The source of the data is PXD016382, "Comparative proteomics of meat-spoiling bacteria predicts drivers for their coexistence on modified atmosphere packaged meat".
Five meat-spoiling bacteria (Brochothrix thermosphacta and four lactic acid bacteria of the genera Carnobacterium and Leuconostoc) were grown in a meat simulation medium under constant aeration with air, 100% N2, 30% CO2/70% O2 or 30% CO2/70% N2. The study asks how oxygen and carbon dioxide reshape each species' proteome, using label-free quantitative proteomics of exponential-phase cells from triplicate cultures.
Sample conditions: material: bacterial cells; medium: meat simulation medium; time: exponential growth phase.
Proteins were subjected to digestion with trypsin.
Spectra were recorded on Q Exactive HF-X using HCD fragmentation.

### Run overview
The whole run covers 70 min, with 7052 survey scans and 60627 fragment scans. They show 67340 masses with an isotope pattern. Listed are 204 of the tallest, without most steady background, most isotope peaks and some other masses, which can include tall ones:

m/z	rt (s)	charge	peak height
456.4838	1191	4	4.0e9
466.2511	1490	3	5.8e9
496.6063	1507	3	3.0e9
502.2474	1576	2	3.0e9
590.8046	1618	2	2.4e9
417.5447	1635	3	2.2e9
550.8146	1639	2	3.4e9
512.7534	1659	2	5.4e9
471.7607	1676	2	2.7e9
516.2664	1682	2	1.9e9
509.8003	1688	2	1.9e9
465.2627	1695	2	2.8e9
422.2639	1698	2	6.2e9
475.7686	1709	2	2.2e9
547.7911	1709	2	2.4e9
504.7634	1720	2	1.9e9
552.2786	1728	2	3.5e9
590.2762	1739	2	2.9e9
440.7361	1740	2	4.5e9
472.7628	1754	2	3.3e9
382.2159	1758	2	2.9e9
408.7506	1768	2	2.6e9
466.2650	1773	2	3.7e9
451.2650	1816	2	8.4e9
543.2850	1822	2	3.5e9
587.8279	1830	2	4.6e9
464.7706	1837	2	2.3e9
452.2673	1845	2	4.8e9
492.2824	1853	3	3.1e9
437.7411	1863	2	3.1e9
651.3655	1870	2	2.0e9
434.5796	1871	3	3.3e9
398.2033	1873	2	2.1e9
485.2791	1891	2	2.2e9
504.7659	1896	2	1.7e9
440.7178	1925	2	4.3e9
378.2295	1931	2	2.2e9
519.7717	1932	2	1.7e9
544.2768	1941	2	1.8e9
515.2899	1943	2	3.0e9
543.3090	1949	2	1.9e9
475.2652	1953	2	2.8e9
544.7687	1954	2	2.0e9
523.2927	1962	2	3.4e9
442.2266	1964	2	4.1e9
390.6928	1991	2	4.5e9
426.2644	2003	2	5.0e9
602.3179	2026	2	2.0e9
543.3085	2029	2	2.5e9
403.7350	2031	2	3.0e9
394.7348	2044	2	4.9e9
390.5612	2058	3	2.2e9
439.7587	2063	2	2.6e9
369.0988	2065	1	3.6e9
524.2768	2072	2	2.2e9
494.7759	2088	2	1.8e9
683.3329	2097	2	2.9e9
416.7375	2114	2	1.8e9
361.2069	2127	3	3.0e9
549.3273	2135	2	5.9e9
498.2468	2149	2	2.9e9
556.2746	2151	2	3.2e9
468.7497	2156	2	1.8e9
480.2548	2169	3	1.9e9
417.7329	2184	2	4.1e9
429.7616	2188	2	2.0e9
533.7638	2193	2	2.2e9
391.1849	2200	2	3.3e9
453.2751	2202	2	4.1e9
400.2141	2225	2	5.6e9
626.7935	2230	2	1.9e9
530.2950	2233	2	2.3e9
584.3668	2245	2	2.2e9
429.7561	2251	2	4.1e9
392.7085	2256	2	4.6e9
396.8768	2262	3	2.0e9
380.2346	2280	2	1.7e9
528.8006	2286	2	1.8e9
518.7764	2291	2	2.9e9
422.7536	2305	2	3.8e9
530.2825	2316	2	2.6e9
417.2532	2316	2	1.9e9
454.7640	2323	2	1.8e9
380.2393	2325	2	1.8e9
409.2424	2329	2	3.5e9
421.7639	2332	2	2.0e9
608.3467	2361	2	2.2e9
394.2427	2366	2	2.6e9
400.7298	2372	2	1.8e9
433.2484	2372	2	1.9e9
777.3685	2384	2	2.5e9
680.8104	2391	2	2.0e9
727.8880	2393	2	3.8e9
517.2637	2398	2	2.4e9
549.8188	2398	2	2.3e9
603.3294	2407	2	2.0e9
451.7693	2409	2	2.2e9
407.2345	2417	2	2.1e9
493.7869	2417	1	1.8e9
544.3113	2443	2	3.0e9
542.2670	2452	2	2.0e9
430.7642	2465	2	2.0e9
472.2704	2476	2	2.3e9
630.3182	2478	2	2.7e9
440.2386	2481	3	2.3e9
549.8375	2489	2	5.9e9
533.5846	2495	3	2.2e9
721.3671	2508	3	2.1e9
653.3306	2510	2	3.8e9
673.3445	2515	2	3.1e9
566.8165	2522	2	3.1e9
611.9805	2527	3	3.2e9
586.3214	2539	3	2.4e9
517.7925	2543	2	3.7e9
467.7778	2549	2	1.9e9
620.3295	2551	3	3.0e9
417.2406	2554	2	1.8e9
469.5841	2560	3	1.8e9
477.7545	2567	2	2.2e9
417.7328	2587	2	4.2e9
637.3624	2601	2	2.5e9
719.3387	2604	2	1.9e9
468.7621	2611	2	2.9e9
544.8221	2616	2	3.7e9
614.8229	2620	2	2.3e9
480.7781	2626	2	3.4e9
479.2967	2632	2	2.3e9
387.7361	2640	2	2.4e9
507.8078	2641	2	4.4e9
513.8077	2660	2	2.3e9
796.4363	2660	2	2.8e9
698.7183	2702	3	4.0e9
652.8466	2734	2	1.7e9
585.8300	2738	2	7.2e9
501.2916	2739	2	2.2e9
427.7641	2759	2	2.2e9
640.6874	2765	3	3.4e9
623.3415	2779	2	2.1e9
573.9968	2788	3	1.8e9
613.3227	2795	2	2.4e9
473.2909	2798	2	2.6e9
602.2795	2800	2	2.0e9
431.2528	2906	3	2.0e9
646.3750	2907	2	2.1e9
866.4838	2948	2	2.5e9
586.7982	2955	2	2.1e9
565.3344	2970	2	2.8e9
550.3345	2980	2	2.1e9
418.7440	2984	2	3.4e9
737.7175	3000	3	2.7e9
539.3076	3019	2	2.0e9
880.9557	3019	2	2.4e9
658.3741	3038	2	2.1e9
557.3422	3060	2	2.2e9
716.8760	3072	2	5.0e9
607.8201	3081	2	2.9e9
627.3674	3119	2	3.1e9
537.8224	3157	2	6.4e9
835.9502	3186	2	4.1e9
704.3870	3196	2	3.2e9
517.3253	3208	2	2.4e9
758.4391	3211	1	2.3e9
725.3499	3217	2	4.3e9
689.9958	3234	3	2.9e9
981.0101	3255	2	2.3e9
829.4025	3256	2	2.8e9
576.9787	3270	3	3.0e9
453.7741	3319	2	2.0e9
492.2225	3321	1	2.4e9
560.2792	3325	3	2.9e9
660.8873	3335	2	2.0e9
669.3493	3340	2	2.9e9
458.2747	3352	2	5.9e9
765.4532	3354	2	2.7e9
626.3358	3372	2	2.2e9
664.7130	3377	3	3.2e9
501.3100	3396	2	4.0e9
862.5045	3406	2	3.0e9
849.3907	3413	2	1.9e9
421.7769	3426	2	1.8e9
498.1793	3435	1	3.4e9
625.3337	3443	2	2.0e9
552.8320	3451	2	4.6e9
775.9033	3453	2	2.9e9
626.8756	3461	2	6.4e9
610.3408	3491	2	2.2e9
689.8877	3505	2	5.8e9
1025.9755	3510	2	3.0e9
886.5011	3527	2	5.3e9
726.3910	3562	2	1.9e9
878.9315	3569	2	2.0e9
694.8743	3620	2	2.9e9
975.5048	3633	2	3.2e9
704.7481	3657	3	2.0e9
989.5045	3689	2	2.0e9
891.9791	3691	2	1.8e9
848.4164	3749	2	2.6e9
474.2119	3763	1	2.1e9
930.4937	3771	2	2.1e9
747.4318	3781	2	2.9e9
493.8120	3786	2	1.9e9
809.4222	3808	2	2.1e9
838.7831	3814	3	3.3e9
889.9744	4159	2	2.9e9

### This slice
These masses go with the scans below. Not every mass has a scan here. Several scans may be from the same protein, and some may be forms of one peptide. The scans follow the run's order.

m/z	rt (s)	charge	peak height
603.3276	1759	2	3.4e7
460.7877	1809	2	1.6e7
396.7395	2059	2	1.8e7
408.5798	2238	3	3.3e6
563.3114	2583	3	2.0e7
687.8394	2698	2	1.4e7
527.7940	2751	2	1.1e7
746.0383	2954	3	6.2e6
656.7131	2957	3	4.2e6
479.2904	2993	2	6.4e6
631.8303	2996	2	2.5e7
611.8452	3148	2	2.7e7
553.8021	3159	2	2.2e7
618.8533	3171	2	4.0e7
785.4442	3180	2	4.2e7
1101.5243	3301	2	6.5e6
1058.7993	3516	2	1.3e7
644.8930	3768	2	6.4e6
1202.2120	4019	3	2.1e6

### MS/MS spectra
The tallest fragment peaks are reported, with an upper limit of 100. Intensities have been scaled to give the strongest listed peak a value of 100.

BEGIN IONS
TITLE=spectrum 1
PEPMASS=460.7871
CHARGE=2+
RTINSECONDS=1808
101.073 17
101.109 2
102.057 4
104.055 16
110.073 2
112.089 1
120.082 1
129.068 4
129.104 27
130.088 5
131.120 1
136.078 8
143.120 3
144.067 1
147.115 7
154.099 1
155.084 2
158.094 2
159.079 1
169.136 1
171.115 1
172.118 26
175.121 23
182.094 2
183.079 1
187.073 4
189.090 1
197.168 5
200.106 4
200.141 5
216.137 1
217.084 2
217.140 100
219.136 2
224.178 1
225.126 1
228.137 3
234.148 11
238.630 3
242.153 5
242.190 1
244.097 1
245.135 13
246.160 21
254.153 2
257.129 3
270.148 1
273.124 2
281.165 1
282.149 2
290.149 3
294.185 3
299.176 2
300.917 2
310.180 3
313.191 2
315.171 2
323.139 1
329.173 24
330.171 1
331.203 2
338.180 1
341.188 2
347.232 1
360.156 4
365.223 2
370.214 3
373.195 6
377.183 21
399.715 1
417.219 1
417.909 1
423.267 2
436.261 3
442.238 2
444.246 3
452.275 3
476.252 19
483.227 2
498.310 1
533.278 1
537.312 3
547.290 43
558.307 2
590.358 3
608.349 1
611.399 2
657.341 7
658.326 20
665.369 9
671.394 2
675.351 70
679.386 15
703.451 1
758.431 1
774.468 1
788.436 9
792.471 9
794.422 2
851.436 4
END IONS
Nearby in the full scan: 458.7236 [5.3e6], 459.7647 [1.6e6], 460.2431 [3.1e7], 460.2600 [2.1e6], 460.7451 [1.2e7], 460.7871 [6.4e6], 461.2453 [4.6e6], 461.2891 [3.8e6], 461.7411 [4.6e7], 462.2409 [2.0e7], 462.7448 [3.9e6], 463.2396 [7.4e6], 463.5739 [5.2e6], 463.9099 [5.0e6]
Likeliest peptide: KIGAQLYK
ID confidence: probable, 90%
Protein: Phosphate transport system permease protein PstA (pstA, A0AB35FY08)
Marked peaks:
129.10  y1-H2O
101.07  imm(Q)
679.39  y6
792.47  y7
136.08  imm(Y)
147.12  y1
130.09  y1-NH3
310.18  y2
452.28  precursor-NH3++
611.40  b6
101.11  a1
423.27  y3
498.31  b5
774.47  b7
242.19  b2
224.18  b2-H2O
Probable co-eluting peptide: MIQAVSDR, 2+, precursor 460.24. Ions: y1 175.12, b2 245.14, y2 290.15, b3 373.20, y3 377.18, y4 476.25, y5 547.29, y6 675.35, y7 788.44

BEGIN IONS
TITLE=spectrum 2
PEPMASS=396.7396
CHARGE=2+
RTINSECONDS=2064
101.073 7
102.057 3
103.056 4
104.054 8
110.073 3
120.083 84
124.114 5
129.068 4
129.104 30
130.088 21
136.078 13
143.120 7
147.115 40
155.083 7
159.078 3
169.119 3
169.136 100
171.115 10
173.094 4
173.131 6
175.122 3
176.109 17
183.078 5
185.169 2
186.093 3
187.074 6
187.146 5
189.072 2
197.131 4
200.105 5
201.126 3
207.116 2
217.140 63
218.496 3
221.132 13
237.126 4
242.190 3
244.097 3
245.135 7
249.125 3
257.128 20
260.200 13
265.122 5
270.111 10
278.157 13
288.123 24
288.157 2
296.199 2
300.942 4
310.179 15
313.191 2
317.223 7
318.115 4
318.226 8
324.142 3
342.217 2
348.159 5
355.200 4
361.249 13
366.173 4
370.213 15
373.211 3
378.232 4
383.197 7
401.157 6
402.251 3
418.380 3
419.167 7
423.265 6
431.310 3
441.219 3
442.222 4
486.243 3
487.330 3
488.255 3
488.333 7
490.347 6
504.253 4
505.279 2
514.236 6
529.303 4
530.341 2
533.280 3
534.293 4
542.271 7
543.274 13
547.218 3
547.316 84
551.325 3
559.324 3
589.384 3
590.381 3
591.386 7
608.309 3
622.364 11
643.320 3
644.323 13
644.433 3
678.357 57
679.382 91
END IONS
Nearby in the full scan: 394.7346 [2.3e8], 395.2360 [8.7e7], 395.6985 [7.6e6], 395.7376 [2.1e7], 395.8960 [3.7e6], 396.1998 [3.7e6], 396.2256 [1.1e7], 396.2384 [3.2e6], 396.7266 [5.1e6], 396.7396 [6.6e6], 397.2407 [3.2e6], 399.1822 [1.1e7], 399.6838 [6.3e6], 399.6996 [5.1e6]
Relative to scan 1, this peptide measures about 128.10 Da lighter. The peaks in common include that scan's y1, y2, y3 and y6. Shifted by that mass: that scan's b5 to 370.21 (b4 here).
Likeliest peptide: IGAQLYK
ID confidence: secure, 99%
Protein: Phosphate transport system permease protein PstA (pstA, A0AB35FY08)
Marked peaks:
679.38  y6
147.12  y1
129.10  y1-H2O
130.09  y1-NH3
257.13  internal GAQ
310.18  y2
370.21  b4
136.08  imm(Y)
622.36  y5
171.12  b2
143.12  a2
101.07  imm(Q)
423.27  y3
534.29  y4-NH3
551.33  y4
313.19  internal AQL
342.22  a4

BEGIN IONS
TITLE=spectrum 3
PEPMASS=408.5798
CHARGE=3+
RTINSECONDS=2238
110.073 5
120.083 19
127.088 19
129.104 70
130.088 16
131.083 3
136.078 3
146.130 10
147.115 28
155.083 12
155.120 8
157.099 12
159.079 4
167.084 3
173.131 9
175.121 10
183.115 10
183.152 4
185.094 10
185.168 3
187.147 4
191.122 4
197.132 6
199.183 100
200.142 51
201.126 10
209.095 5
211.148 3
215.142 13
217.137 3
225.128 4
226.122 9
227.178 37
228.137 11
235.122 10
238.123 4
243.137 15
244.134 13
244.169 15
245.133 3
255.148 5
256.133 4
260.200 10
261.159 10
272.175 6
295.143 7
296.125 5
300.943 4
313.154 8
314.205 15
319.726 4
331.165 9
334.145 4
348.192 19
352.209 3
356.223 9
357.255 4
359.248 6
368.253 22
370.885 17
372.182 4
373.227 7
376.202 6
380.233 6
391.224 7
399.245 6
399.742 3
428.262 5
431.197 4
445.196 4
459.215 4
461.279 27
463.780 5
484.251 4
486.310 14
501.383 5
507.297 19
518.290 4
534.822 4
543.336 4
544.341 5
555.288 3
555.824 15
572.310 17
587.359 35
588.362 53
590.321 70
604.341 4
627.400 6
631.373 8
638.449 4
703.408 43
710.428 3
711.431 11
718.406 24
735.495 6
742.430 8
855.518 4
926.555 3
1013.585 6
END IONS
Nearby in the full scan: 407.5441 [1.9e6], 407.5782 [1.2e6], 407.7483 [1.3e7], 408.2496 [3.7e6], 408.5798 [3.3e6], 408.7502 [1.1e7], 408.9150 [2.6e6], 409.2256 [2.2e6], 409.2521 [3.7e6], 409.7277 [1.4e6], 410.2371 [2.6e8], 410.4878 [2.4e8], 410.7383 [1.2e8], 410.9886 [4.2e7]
Likeliest peptide: LPSALDNRPLK
ID confidence: probable, 90%
Protein: UvrABC system protein B (uvrB, A0AB35FXK9)
Marked peaks:
129.10  y1-H2O
147.12  y1
507.30  y9++
370.89  y10+++
130.09  y1-NH3
555.82  y10++
314.21  y5++
260.20  y2
742.43  y6
627.40  y5
1013.59  y9
428.26  y7++
463.78  y8++
855.52  y7
183.15  a2
357.26  y3
926.56  y8
211.15  b2

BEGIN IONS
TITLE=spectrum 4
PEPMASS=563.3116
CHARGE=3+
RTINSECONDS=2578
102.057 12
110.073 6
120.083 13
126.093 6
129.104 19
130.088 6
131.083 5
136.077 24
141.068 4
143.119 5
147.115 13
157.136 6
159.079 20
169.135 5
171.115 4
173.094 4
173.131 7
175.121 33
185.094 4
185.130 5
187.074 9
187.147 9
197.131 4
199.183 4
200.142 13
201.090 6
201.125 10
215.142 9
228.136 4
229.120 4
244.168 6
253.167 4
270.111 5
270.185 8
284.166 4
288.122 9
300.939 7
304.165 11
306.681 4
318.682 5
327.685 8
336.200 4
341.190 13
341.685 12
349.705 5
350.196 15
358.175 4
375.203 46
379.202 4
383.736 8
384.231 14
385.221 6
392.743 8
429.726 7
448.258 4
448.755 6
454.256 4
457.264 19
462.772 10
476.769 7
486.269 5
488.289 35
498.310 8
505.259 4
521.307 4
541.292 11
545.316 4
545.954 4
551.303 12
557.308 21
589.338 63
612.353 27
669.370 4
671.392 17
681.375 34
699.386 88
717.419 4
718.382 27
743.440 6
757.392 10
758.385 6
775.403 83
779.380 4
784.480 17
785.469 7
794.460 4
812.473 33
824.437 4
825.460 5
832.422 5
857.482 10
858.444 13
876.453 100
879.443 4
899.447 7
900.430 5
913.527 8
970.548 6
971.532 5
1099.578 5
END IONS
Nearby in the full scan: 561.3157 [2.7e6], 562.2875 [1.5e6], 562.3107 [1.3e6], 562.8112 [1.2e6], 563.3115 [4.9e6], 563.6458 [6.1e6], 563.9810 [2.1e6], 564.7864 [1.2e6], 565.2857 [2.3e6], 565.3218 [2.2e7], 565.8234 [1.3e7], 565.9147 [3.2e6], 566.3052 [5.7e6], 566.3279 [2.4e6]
Likeliest peptide: IRDINSLTGETLAER
ID confidence: secure, 99%
Protein: UvrABC system protein B (uvrB, A0AB35FXK9)
Marked peaks:
876.45  y8
699.39  b6
775.40  y7
589.34  y5
375.20  y3
488.29  y4
681.38  b6-H2O
812.47  b7
175.12  y1
718.38  y6
612.35  b5
557.31  precursor-H2O+++
159.08  internal TG
457.26  b8++
784.48  a7
671.39  a6
350.20  b6++
858.44  y8-H2O
200.14  internal IN-CO
341.19  b6-H2O++
102.06  imm(E)
341.69  b6-NH3++
304.17  y2
541.29  b10-H2O++
201.13  internal SL
187.07  internal GE
288.12  internal TGE
215.14  internal LT
187.15  internal LT-CO
913.53  b8
498.31  b4
476.77  b9-H2O++
173.13  internal SL-CO
429.73  y8-H2O++
448.76  b8-NH3++
385.22  b3
201.09  internal AE
157.14  internal LA-CO
970.55  b9
131.08  internal TG-CO
971.53  y9-H2O
185.13  internal LA
1099.58  b10
270.11  internal TGE-H2O
486.27  y9-H2O++
448.26  b8-H2O++
173.09  internal AE-CO
228.14  internal IN
306.68  b5++
141.07  internal TG-H2O
794.46  b7-H2O
197.13  internal LT-H2O
358.18  y3-NH3
253.17  b2-NH3
379.20  y7-H2O++
229.12  internal DI

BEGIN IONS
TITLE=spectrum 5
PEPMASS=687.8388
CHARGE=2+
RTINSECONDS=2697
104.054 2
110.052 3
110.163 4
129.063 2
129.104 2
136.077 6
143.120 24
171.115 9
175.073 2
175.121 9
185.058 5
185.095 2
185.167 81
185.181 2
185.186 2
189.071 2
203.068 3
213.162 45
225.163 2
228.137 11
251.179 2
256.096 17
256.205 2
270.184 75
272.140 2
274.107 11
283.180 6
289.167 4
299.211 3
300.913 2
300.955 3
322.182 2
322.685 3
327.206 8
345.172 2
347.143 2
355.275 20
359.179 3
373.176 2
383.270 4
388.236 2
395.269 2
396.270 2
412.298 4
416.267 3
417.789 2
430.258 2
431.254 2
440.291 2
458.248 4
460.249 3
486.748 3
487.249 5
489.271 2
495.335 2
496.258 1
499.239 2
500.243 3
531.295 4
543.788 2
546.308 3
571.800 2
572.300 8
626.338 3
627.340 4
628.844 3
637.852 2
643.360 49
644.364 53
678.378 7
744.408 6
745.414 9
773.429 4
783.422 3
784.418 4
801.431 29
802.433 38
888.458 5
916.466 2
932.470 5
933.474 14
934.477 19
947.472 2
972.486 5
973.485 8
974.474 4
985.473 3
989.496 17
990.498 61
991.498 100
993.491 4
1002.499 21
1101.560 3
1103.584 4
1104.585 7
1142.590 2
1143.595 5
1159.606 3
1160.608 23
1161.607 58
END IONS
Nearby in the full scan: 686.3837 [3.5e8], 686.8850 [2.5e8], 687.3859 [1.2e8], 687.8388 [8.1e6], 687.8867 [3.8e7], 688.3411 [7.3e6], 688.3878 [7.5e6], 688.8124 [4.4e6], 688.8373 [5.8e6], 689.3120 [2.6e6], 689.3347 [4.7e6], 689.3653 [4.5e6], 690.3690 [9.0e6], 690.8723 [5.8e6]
Likeliest peptide: DSAVNDEIDQLR
ID confidence: probable, 90%
Protein: UvrABC system protein B (uvrB, A0AB35FXK9)
Marked peaks:
1002.50  y8
256.10  b3-H2O
274.11  b3
175.12  y1
185.06  b2-H2O
888.46  y7
531.30  y4
773.43  y6
416.27  y3
1101.56  y9
985.47  y8-NH3
203.07  b2
373.18  b4
175.07  a2
Probable co-eluting peptide: VIGIGMGTPGTVNR, 2+, precursor 686.38. Ions: b2 213.16, b3 270.18, y2 289.17, b4 383.27, y3 388.24, b5 440.29, y5 546.31, y6 643.36, y7 744.41, y8 801.43, y9 932.47, y10 989.50, y12 1159.61

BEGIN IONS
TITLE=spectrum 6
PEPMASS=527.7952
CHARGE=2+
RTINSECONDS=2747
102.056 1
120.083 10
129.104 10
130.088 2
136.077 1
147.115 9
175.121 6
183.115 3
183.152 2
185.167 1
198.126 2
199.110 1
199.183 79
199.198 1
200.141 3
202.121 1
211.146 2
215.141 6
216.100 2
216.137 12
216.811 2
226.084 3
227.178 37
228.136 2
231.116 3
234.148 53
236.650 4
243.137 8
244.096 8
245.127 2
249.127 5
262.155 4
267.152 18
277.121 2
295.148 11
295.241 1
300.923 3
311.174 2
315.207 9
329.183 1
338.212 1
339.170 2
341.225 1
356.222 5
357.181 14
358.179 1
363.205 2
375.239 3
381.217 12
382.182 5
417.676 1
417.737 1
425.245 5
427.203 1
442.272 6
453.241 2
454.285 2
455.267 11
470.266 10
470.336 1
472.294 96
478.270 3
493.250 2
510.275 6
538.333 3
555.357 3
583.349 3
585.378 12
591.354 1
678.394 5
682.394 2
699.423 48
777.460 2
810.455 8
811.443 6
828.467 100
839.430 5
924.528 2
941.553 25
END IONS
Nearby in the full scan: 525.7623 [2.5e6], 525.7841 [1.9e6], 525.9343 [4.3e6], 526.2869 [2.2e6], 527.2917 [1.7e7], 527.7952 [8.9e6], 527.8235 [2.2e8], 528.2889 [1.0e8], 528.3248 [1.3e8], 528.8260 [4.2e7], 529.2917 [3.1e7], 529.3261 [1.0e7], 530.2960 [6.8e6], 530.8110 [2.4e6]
Likeliest peptide: EFVSIYPAK picked at isotope +1
ID confidence: probable, 90%
Protein: UvrABC system protein B (uvrB, A0AB35FXK9)
Marked peaks:
120.08  imm(F)
129.10  y1-H2O
315.21  y3
147.12  y1
249.13  a2
678.39  y6
478.27  y4
200.14  y2-H2O
130.09  y1-NH3
924.53  y8
277.12  b2
777.46  y7
358.18  b3-H2O
136.08  imm(Y)
102.06  a1
591.35  y5

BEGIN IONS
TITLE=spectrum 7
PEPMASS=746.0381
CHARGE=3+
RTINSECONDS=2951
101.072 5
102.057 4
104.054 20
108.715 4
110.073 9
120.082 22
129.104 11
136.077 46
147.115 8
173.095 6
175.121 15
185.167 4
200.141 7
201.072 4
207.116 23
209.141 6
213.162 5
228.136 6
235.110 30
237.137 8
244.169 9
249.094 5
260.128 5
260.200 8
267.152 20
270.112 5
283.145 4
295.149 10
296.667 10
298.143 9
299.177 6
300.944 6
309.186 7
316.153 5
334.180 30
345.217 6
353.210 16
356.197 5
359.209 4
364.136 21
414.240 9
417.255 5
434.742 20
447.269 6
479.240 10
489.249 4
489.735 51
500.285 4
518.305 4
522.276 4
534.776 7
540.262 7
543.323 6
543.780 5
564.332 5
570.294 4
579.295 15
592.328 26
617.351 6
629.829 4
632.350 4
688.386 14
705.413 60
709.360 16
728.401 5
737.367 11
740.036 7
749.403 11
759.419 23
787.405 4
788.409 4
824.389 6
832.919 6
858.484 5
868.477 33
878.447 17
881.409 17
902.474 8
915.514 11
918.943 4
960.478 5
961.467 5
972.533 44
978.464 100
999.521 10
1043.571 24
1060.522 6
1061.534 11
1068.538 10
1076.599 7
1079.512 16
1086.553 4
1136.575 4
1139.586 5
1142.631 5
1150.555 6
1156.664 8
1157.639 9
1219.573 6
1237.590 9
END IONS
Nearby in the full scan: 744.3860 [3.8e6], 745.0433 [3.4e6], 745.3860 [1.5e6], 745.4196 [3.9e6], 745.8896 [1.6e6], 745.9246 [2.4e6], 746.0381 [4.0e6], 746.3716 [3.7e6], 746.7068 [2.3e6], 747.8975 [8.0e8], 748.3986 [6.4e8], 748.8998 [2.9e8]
Likeliest peptide: HVNQIIYMSATPGDYELER
ID confidence: secure, 99%
Protein: UvrABC system protein B (uvrB, A0AB35FXK9)
Marked peaks:
978.46  y8
705.41  b6
489.74  y8++
136.08  imm(Y)
868.48  b7
592.33  b5
434.74  b7++
104.05  imm(M)
881.41  y7
353.21  b6++
1079.51  y9
709.36  y5
175.12  y1
579.30  b10++
688.39  b6-NH3
479.24  b4
999.52  b8
296.67  b5++
1068.54  b9-H2O
110.07  imm(H)
1237.59  y11
237.14  b2
540.26  y9++
740.04  precursor-H2O+++
534.78  b9-H2O++
209.14  a2
1150.56  y10
824.39  y6
1219.57  y11-H2O
173.10  internal AT
260.13  internal SAT
356.20  internal NQI
543.78  b9++
564.33  a5
101.07  imm(Q)
270.11  internal PGD
417.26  y3
1139.59  b10-H2O
102.06  imm(E)
629.83  b11++
1086.55  b9
570.29  b10-H2O++
Probable co-eluting peptide: SFVLAGGVAANSQLR, 2+, precursor 745.42. Ions: b2 235.11, b3 334.18, b4 447.27, b5 518.31, b7 632.35, y7 759.42, y8 858.48, y9 915.51, y10 972.53, y11 1043.57, y12 1156.66

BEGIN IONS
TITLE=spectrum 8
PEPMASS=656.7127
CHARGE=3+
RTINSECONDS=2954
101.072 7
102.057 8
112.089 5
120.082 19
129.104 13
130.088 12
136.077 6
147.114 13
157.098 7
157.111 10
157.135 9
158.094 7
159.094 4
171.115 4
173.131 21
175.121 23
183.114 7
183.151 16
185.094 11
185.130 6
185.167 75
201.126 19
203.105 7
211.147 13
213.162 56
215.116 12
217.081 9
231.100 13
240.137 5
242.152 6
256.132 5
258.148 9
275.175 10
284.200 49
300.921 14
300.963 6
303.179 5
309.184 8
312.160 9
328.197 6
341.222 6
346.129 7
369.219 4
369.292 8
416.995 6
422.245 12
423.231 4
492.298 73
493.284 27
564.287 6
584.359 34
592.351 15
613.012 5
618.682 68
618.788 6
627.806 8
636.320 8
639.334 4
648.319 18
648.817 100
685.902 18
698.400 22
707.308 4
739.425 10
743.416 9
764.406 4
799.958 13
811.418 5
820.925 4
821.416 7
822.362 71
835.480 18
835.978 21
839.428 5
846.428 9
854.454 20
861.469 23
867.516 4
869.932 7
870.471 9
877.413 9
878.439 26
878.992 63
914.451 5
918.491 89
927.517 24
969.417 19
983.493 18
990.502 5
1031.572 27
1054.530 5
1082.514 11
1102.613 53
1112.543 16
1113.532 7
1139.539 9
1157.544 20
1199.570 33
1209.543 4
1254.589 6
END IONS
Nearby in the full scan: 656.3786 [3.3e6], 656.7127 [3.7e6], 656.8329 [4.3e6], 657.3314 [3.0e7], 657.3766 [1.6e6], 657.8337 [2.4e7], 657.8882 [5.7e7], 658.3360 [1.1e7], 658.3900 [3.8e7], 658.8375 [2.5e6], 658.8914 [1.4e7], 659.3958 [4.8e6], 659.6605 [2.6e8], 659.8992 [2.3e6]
Likeliest peptide: LPSALDNRPLKLPEFEK picked at isotope +1
ID confidence: secure, 99%
Protein: UvrABC system protein B (uvrB, A0AB35FXK9)
Marked peaks:
618.68  y16+++
878.99  y15++
927.52  y16++
835.98  y14++ M+1
120.08  imm(F)
835.48  y14++
685.90  y11++
183.15  a2
211.15  b2
147.11  y1
129.10  y1-H2O
799.96  y13++
130.09  y1-NH3
258.15  y2-H2O
870.47  y15-NH3++
743.42  y12++
102.06  imm(E)
341.22  a4
112.09  imm(R-NH3)
256.13  internal PSA
369.22  b4
423.23  y3

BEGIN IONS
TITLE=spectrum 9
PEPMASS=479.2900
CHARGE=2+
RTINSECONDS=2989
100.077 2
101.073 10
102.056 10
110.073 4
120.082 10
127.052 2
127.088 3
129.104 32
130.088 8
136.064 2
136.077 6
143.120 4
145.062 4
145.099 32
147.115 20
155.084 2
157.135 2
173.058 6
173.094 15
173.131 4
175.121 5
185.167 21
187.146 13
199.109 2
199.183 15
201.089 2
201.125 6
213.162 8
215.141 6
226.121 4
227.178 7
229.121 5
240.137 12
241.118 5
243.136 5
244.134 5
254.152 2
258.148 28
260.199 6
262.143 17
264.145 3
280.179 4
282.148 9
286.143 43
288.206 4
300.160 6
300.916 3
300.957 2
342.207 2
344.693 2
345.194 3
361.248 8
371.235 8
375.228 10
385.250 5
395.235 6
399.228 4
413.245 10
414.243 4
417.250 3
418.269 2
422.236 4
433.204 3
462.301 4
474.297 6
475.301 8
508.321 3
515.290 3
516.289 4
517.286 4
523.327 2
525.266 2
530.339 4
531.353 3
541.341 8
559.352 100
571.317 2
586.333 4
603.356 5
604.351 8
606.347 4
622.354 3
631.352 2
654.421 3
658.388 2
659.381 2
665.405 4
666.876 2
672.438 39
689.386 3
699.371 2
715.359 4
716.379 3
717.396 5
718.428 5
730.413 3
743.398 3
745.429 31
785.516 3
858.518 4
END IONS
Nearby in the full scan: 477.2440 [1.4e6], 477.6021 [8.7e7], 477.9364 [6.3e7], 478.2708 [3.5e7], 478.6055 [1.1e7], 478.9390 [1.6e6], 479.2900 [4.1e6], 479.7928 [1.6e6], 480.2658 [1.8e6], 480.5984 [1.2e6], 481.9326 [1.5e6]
Likeliest peptide: N[+0.9840]GIIPTTIK
ID confidence: secure, 98%
Protein: UvrABC system protein B (uvrB, A0AB35FXK9)
Marked peaks:
559.35  y5
286.14  b3
672.44  y6
129.10  y1-H2O
258.15  a3
147.12  y1
413.25  internal IPTT
282.15  internal PTT-H2O
130.09  y1-NH3
541.34  y5-H2O
361.25  y3
371.24  a4
173.06  b2
300.16  internal PTT
260.20  y2
462.30  y4
280.18  y5++
399.23  b4
145.06  a2
654.42  y6-H2O
785.52  y7

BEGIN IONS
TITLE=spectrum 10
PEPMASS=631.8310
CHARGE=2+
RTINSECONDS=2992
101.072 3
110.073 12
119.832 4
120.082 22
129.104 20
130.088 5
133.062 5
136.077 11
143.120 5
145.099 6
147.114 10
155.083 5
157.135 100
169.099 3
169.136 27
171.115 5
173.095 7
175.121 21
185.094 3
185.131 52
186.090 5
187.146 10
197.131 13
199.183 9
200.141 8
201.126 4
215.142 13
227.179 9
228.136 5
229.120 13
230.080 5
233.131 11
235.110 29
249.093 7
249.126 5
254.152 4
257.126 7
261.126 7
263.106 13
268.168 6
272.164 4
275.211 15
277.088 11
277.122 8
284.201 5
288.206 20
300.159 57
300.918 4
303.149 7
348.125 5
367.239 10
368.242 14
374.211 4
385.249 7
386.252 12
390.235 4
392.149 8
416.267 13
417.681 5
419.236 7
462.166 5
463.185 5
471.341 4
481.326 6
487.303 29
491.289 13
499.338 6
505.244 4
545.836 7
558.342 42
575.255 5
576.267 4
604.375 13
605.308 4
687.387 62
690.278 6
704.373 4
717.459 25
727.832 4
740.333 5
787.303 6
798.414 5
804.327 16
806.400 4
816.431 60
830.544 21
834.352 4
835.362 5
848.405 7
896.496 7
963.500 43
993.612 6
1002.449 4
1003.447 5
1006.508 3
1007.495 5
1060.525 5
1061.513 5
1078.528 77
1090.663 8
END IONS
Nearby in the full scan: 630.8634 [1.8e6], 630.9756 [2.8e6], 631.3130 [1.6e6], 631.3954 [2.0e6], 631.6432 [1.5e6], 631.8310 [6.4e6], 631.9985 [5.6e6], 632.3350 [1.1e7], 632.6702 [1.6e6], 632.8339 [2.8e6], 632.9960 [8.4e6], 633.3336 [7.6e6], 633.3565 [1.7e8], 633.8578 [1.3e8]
Likeliest peptide: ALDFEEAAQLR
ID confidence: secure, 99%
Protein: UvrABC system protein B (uvrB, A0AB35FXK9)
Marked peaks:
157.14  a2
1078.53  y9
687.39  y6
816.43  y7
300.16  b3
185.13  b2
963.50  y8
558.34  y5
487.30  y4
235.11  internal DF-CO
120.08  imm(F)
175.12  y1
288.21  y2
229.12  internal LD
416.27  y3
263.11  internal DF
392.15  internal DFE
277.12  internal FE
798.41  y7-H2O
1060.53  y9-H2O
249.13  internal FE-CO
201.13  internal LD-CO
272.16  a3
101.07  imm(Q)
Probable co-eluting peptide: M[+15.9949]EANLDNPYILITDKK, 3+, precursor 632.00. Ions: y1 147.11, y2 275.21, b2 277.09, b3 348.13, y4 491.29, b5 575.26, y5 604.38, y6 717.46, b7 804.33, y7 830.54, y8 993.61, y9 1090.66

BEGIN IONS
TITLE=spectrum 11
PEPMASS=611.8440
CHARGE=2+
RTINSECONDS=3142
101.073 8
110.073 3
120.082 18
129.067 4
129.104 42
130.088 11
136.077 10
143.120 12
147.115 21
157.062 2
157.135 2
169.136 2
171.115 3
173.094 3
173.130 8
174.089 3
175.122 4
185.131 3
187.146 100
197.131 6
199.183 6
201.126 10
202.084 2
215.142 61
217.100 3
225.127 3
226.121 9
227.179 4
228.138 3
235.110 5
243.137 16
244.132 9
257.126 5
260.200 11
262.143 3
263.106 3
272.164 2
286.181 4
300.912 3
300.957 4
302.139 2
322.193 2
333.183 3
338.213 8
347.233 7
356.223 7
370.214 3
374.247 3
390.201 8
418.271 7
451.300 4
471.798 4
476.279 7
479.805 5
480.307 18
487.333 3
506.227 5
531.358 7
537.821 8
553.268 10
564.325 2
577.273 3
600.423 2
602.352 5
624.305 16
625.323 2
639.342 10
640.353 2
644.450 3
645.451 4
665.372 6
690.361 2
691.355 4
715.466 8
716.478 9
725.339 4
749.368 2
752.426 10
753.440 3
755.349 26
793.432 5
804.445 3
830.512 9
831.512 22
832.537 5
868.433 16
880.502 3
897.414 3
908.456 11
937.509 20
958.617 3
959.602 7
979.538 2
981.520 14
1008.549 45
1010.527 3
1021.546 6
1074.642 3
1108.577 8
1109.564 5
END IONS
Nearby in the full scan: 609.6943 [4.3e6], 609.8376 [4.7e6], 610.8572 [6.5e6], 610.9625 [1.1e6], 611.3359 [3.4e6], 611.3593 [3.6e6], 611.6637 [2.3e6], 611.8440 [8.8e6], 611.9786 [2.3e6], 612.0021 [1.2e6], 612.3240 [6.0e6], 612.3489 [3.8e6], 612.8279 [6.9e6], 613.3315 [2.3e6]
Likeliest peptide: TLAGQLYSELK
ID confidence: secure, 98%
Protein: UvrABC system protein B (uvrB, A0AB35FXK9)
Marked peaks:
187.15  a2
215.14  b2
1008.55  y9
129.10  y1-H2O
147.12  y1
937.51  y8
260.20  y2
130.09  y1-NH3
752.43  y6
639.34  y5
136.08  imm(Y)
101.07  imm(Q)
476.28  y4
197.13  b2-H2O
257.13  internal AGQ
286.18  b3
370.21  internal LAGQ
Probable co-eluting peptide: EILLMAYGADK, 2+, precursor 612.32. Ions: b2 243.14, y2 262.14, y3 333.18, b3 356.22, y4 390.20, y5 553.27, y6 624.31, y7 755.35, y8 868.43, y9 981.52

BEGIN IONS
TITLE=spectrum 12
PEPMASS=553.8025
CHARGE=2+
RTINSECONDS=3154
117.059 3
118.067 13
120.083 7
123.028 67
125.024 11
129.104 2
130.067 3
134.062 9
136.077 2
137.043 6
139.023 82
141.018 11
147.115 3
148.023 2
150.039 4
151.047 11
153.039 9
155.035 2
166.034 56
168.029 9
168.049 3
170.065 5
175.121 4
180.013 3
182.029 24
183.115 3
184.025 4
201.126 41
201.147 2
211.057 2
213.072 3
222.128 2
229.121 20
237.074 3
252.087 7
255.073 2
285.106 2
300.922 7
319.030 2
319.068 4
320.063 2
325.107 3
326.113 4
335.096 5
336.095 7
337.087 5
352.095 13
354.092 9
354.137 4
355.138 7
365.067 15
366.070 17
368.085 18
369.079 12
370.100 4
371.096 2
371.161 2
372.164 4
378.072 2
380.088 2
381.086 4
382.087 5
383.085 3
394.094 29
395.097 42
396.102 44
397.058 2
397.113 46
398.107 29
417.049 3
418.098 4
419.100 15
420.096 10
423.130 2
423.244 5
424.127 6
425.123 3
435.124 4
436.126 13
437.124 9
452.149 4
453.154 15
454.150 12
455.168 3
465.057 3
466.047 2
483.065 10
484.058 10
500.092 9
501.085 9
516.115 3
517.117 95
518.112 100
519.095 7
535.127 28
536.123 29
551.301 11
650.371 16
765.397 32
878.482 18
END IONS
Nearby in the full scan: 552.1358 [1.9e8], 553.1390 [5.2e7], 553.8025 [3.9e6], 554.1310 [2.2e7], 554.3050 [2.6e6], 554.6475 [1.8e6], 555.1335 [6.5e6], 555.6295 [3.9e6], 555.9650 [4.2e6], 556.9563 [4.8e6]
Likeliest peptide: DLIDVQFTR
ID confidence: probable, 90%
Protein: UvrABC system protein B (uvrB, A0AB35FXK9)
Marked peaks:
201.13  a2
765.40  y6
229.12  b2
878.48  y7
650.37  y5
551.30  y4
120.08  imm(F)
423.24  y3
175.12  y1

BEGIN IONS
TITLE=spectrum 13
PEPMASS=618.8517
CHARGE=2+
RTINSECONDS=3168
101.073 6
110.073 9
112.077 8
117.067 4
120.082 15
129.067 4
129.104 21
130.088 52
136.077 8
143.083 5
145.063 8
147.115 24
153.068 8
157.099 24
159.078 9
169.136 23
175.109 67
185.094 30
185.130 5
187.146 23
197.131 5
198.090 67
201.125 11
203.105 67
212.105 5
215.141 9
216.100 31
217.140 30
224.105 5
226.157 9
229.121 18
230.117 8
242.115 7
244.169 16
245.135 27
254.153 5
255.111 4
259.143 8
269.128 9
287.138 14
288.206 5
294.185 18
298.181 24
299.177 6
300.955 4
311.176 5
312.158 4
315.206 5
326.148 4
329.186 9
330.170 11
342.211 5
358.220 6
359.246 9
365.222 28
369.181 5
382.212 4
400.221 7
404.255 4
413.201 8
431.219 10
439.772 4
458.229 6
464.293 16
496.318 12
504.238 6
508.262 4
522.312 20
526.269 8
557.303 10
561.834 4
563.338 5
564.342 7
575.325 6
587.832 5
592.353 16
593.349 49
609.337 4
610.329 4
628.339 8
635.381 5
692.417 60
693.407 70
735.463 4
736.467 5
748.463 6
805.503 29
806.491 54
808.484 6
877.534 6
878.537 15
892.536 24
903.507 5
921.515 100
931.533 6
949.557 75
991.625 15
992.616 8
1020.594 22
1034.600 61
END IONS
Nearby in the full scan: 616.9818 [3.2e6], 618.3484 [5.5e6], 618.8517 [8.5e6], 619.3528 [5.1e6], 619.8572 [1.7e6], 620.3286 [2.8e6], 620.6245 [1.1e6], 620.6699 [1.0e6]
Likeliest peptide: TTIDLTQVAFK
ID confidence: secure, 99%
Protein: UvrABC system protein B (uvrB, A0AB35FXK9)
Marked peaks:
921.52  y8
693.41  y6
175.11  a2
203.11  b2
1034.60  y9
806.49  y7
130.09  y1-NH3
185.09  b2-H2O
365.22  y3
147.12  y1
298.18  b3-H2O
187.15  internal TI-CO
129.10  y1-H2O
294.19  y2
229.12  internal ID
592.35  y5
464.29  y4
120.08  imm(F)
201.13  internal ID-CO
330.17  internal TID
431.22  b4
329.19  internal TQV
215.14  internal TI
230.12  internal TQ
400.22  internal TQVA
101.07  imm(Q)
299.18  internal QVA
575.33  y5-NH3
458.23  internal DLTQ
197.13  internal TI-H2O
311.18  internal TQV-H2O
212.11  internal TQ-H2O
903.51  y8-H2O
312.16  internal TID-H2O
Probable co-eluting peptide: GSAAGSLVAYALR, 2+, precursor 618.35. Ions: b2 145.06, b3 216.10, b4 287.14, y2 288.21, y3 359.25, y4 522.31, y5 593.35, y6 692.42, y7 805.50, y8 892.54, y9 949.56, y10 1020.59

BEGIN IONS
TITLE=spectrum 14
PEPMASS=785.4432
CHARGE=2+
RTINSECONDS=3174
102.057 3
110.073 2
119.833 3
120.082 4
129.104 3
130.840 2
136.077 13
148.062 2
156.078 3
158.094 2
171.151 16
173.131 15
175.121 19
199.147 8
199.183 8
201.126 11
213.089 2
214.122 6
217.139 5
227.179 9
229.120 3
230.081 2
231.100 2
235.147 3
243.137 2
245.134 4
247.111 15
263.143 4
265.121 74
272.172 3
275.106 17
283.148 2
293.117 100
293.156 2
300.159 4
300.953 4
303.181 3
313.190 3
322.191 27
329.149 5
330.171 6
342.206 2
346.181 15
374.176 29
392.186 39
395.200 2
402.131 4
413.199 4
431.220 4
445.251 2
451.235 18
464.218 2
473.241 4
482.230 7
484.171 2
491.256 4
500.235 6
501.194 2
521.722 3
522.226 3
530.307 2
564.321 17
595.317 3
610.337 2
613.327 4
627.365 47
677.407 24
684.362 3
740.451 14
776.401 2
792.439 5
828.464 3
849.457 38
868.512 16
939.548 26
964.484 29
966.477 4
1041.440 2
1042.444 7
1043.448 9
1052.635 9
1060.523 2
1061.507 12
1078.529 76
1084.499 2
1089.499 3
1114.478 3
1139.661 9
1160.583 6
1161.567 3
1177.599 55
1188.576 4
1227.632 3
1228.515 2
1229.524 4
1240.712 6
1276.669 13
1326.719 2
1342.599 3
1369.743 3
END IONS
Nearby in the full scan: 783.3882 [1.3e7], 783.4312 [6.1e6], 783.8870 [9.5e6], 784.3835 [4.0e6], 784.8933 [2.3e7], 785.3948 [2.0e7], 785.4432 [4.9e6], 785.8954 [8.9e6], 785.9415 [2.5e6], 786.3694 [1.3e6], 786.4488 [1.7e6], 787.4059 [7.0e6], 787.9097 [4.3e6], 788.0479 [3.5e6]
Likeliest peptide: SIETSLAQIPNLQR
ID confidence: secure, 99%
Protein: Phosphate transport system permease protein PstA (pstA, A0AB35FY08)
Marked peaks:
627.37  y5
939.55  y8
175.12  y1
868.51  y7
173.13  a2
740.45  y6
201.13  b2
1139.66  y10
1052.64  y9
1240.71  y11
330.17  b3
613.33  b6-H2O
431.22  b4
313.19  internal LAQ
684.36  b7-H2O
102.06  imm(E)
303.18  y2
158.09  y1-NH3
610.34  y5-NH3
530.31  y4

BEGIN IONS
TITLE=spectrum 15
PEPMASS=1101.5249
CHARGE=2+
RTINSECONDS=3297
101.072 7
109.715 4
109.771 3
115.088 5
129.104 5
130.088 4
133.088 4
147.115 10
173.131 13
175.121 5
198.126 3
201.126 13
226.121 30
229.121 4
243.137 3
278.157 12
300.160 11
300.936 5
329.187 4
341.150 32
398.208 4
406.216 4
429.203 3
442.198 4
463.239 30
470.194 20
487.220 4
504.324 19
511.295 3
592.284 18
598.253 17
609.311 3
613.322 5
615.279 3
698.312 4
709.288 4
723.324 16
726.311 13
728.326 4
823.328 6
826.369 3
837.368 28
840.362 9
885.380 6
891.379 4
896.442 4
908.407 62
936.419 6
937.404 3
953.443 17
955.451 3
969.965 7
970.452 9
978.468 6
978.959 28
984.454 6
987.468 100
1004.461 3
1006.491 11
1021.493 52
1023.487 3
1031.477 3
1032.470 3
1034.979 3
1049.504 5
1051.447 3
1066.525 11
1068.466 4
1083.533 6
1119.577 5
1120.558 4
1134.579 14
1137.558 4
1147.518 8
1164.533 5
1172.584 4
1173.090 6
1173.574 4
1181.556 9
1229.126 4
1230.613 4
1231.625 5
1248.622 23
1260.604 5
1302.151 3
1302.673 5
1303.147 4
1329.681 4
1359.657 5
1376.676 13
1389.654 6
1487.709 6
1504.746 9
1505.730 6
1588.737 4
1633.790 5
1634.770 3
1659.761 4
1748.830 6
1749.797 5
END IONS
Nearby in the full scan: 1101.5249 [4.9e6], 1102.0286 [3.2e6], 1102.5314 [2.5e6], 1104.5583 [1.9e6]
Likeliest peptide: DLPQDEQQNIIANMEGQMK
ID confidence: secure, 99%
Protein: UvrABC system protein B (uvrB, A0AB35FXK9)
Marked peaks:
987.47  y17++
908.41  y8
1021.49  y9
341.15  internal PQD
463.24  y4
226.12  internal PQ
837.37  y7
978.96  y17-NH3++
1248.62  y11
470.19  internal PQDE
592.28  y5
598.25  internal PQDEQ
723.32  y6
1134.58  y10
1376.68  y12
201.13  a2
726.31  internal PQDEQQ
278.16  y2
147.12  y1
1504.75  y13
1181.56  b10
101.07  imm(Q)
1748.83  y15
978.47  y17-H2O++
936.42  b8-H2O
1487.71  y13-NH3
1231.63  y11-H2O M+1
129.10  y1-H2O
1359.66  y12-NH3
1633.79  y14
1164.53  b10-NH3
1068.47  b9
891.38  y8-NH3
130.09  y1-NH3
698.31  b6
1230.61  y11-H2O
406.22  y3
229.12  b2
826.37  b7
1004.46  y9-NH3
1051.45  b9-NH3
198.13  internal PQ-CO
937.40  b8-NH3

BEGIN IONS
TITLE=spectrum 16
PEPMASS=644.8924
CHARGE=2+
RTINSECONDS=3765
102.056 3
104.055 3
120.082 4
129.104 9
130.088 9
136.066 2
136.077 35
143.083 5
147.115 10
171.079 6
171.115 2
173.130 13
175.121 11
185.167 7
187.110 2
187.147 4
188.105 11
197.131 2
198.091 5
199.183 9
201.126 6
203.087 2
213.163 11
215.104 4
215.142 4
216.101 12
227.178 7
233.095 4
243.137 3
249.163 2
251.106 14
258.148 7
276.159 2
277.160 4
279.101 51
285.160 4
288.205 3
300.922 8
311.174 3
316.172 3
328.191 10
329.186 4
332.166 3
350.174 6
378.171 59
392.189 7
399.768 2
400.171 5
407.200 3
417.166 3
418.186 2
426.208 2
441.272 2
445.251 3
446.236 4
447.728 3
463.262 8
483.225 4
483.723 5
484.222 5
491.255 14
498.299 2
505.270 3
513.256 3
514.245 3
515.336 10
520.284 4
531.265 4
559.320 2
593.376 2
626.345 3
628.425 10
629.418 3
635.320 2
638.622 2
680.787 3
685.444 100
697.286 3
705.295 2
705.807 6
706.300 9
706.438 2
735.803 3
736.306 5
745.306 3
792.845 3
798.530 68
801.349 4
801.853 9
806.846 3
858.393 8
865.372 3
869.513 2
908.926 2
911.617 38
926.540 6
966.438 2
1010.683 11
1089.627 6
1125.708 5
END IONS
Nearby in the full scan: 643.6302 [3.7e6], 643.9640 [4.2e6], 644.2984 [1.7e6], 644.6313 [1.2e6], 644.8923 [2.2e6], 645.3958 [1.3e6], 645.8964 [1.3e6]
Likeliest peptide: YDVLIGINLLR
ID confidence: secure, 99%
Protein: UvrABC system protein B (uvrB, A0AB35FXK9)
Marked peaks:
685.44  y6
798.53  y7
378.17  b3
279.10  b2
911.62  y8
136.08  imm(Y)
491.26  b4
251.11  a2
175.12  y1
1010.68  y9
213.16  internal VL
515.34  y4
628.43  y5
328.19  internal DVL
199.18  internal LI-CO
463.26  a4
185.17  internal VL-CO
227.18  internal LI
350.17  a3
1125.71  y10
285.16  internal GIN
215.10  internal DV
288.21  y2
399.77  y7++
187.11  internal DV-CO
171.12  internal IG

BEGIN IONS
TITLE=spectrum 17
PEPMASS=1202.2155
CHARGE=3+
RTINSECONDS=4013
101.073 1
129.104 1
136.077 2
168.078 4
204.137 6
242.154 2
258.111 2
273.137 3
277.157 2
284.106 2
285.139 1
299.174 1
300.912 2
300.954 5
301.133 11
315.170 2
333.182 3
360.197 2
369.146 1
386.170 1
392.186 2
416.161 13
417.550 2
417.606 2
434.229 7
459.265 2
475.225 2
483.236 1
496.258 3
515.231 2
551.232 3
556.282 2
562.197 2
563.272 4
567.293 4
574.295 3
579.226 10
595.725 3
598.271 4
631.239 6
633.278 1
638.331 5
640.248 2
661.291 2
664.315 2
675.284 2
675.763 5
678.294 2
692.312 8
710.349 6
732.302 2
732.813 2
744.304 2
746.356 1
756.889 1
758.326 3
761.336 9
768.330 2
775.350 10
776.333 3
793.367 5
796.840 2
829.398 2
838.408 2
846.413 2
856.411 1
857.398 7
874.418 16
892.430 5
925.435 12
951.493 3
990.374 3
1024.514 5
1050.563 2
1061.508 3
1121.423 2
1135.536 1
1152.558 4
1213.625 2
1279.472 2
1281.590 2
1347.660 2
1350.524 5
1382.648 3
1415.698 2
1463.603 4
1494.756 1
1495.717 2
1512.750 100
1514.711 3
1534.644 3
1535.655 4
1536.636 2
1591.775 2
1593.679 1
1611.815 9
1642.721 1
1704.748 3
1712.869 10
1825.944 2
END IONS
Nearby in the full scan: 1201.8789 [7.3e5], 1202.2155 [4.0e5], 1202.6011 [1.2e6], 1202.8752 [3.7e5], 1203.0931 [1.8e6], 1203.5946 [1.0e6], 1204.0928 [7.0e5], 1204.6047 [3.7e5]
Likeliest peptide: HFMTDDDQMSAALAGIQQEMTEQVSQFETEGK picked at isotope +2
ID confidence: probable, 95%
Protein: UvrABC system protein B (uvrB, A0AB35FXK9)
Marked peaks:
925.44  y8
692.31  y6-H2O
434.23  y4
204.14  y2
631.24  b11-H2O++
710.35  y6
1350.52  b12
675.76  b12++
1024.51  y9
1535.66  b14 M+1
1463.60  b13
563.27  y5
1152.56  y10
1382.65  y12
1534.64  b14
595.73  b10-H2O++
990.37  b8
273.14  y5-H2O++
1061.51  y19-H2O++
333.18  y3
1704.75  b16
1121.42  b9
1279.47  b11
640.25  b11++
315.17  y3-H2O
838.41  y7
1281.59  y11
242.15  internal LAG
1495.72  y13-H2O
732.30  b13++
1642.72  y14
299.17  internal GIQ
101.07  imm(Q)
285.14  b2
1135.54  y10-NH3
129.10  y1-H2O
386.17  internal QQE

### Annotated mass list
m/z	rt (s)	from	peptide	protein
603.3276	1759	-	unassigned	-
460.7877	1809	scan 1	KIGAQLYK	pstA
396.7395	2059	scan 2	IGAQLYK	pstA
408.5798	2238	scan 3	LPSALDNRPLK	uvrB
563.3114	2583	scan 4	IRDINSLTGETLAER	uvrB
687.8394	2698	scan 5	DSAVNDEIDQLR	uvrB
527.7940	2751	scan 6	EFVSIYPAK picked at isotope +1	uvrB
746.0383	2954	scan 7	HVNQIIYMSATPGDYELER	uvrB
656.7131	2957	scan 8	LPSALDNRPLKLPEFEK picked at isotope +1	uvrB
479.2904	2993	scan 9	N[+0.9840]GIIPTTIK	uvrB
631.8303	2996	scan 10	ALDFEEAAQLR	uvrB
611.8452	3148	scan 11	TLAGQLYSELK	uvrB
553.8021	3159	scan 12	DLIDVQFTR	uvrB
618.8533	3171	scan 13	TTIDLTQVAFK	uvrB
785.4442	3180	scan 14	SIETSLAQIPNLQR	pstA
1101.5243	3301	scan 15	DLPQDEQQNIIANMEGQMK	uvrB
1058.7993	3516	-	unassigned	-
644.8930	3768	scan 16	YDVLIGINLLR	uvrB
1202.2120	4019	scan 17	HFMTDDDQMSAALAGIQQEMTEQVSQFETEGK picked at isotope +2	uvrB

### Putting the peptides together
- Scans 1, 2 and 14: 3 peptides of Phosphate transport system permease protein PstA (pstA, A0AB35FY08). These scans cover residues 151-164 and 282-289 of its 294 residues.
- Scans 3, 4, 5, 6, 7, 8, 9, 10, 11, 12, 13, 15, 16 and 17: 14 peptides of UvrABC system protein B (uvrB, A0AB35FXK9). These scans cover residues 73-83, 117-128, 180-188, 229-284, 373-408, 503-513, 588-596, 614-643 and 648-658 of its 668 residues.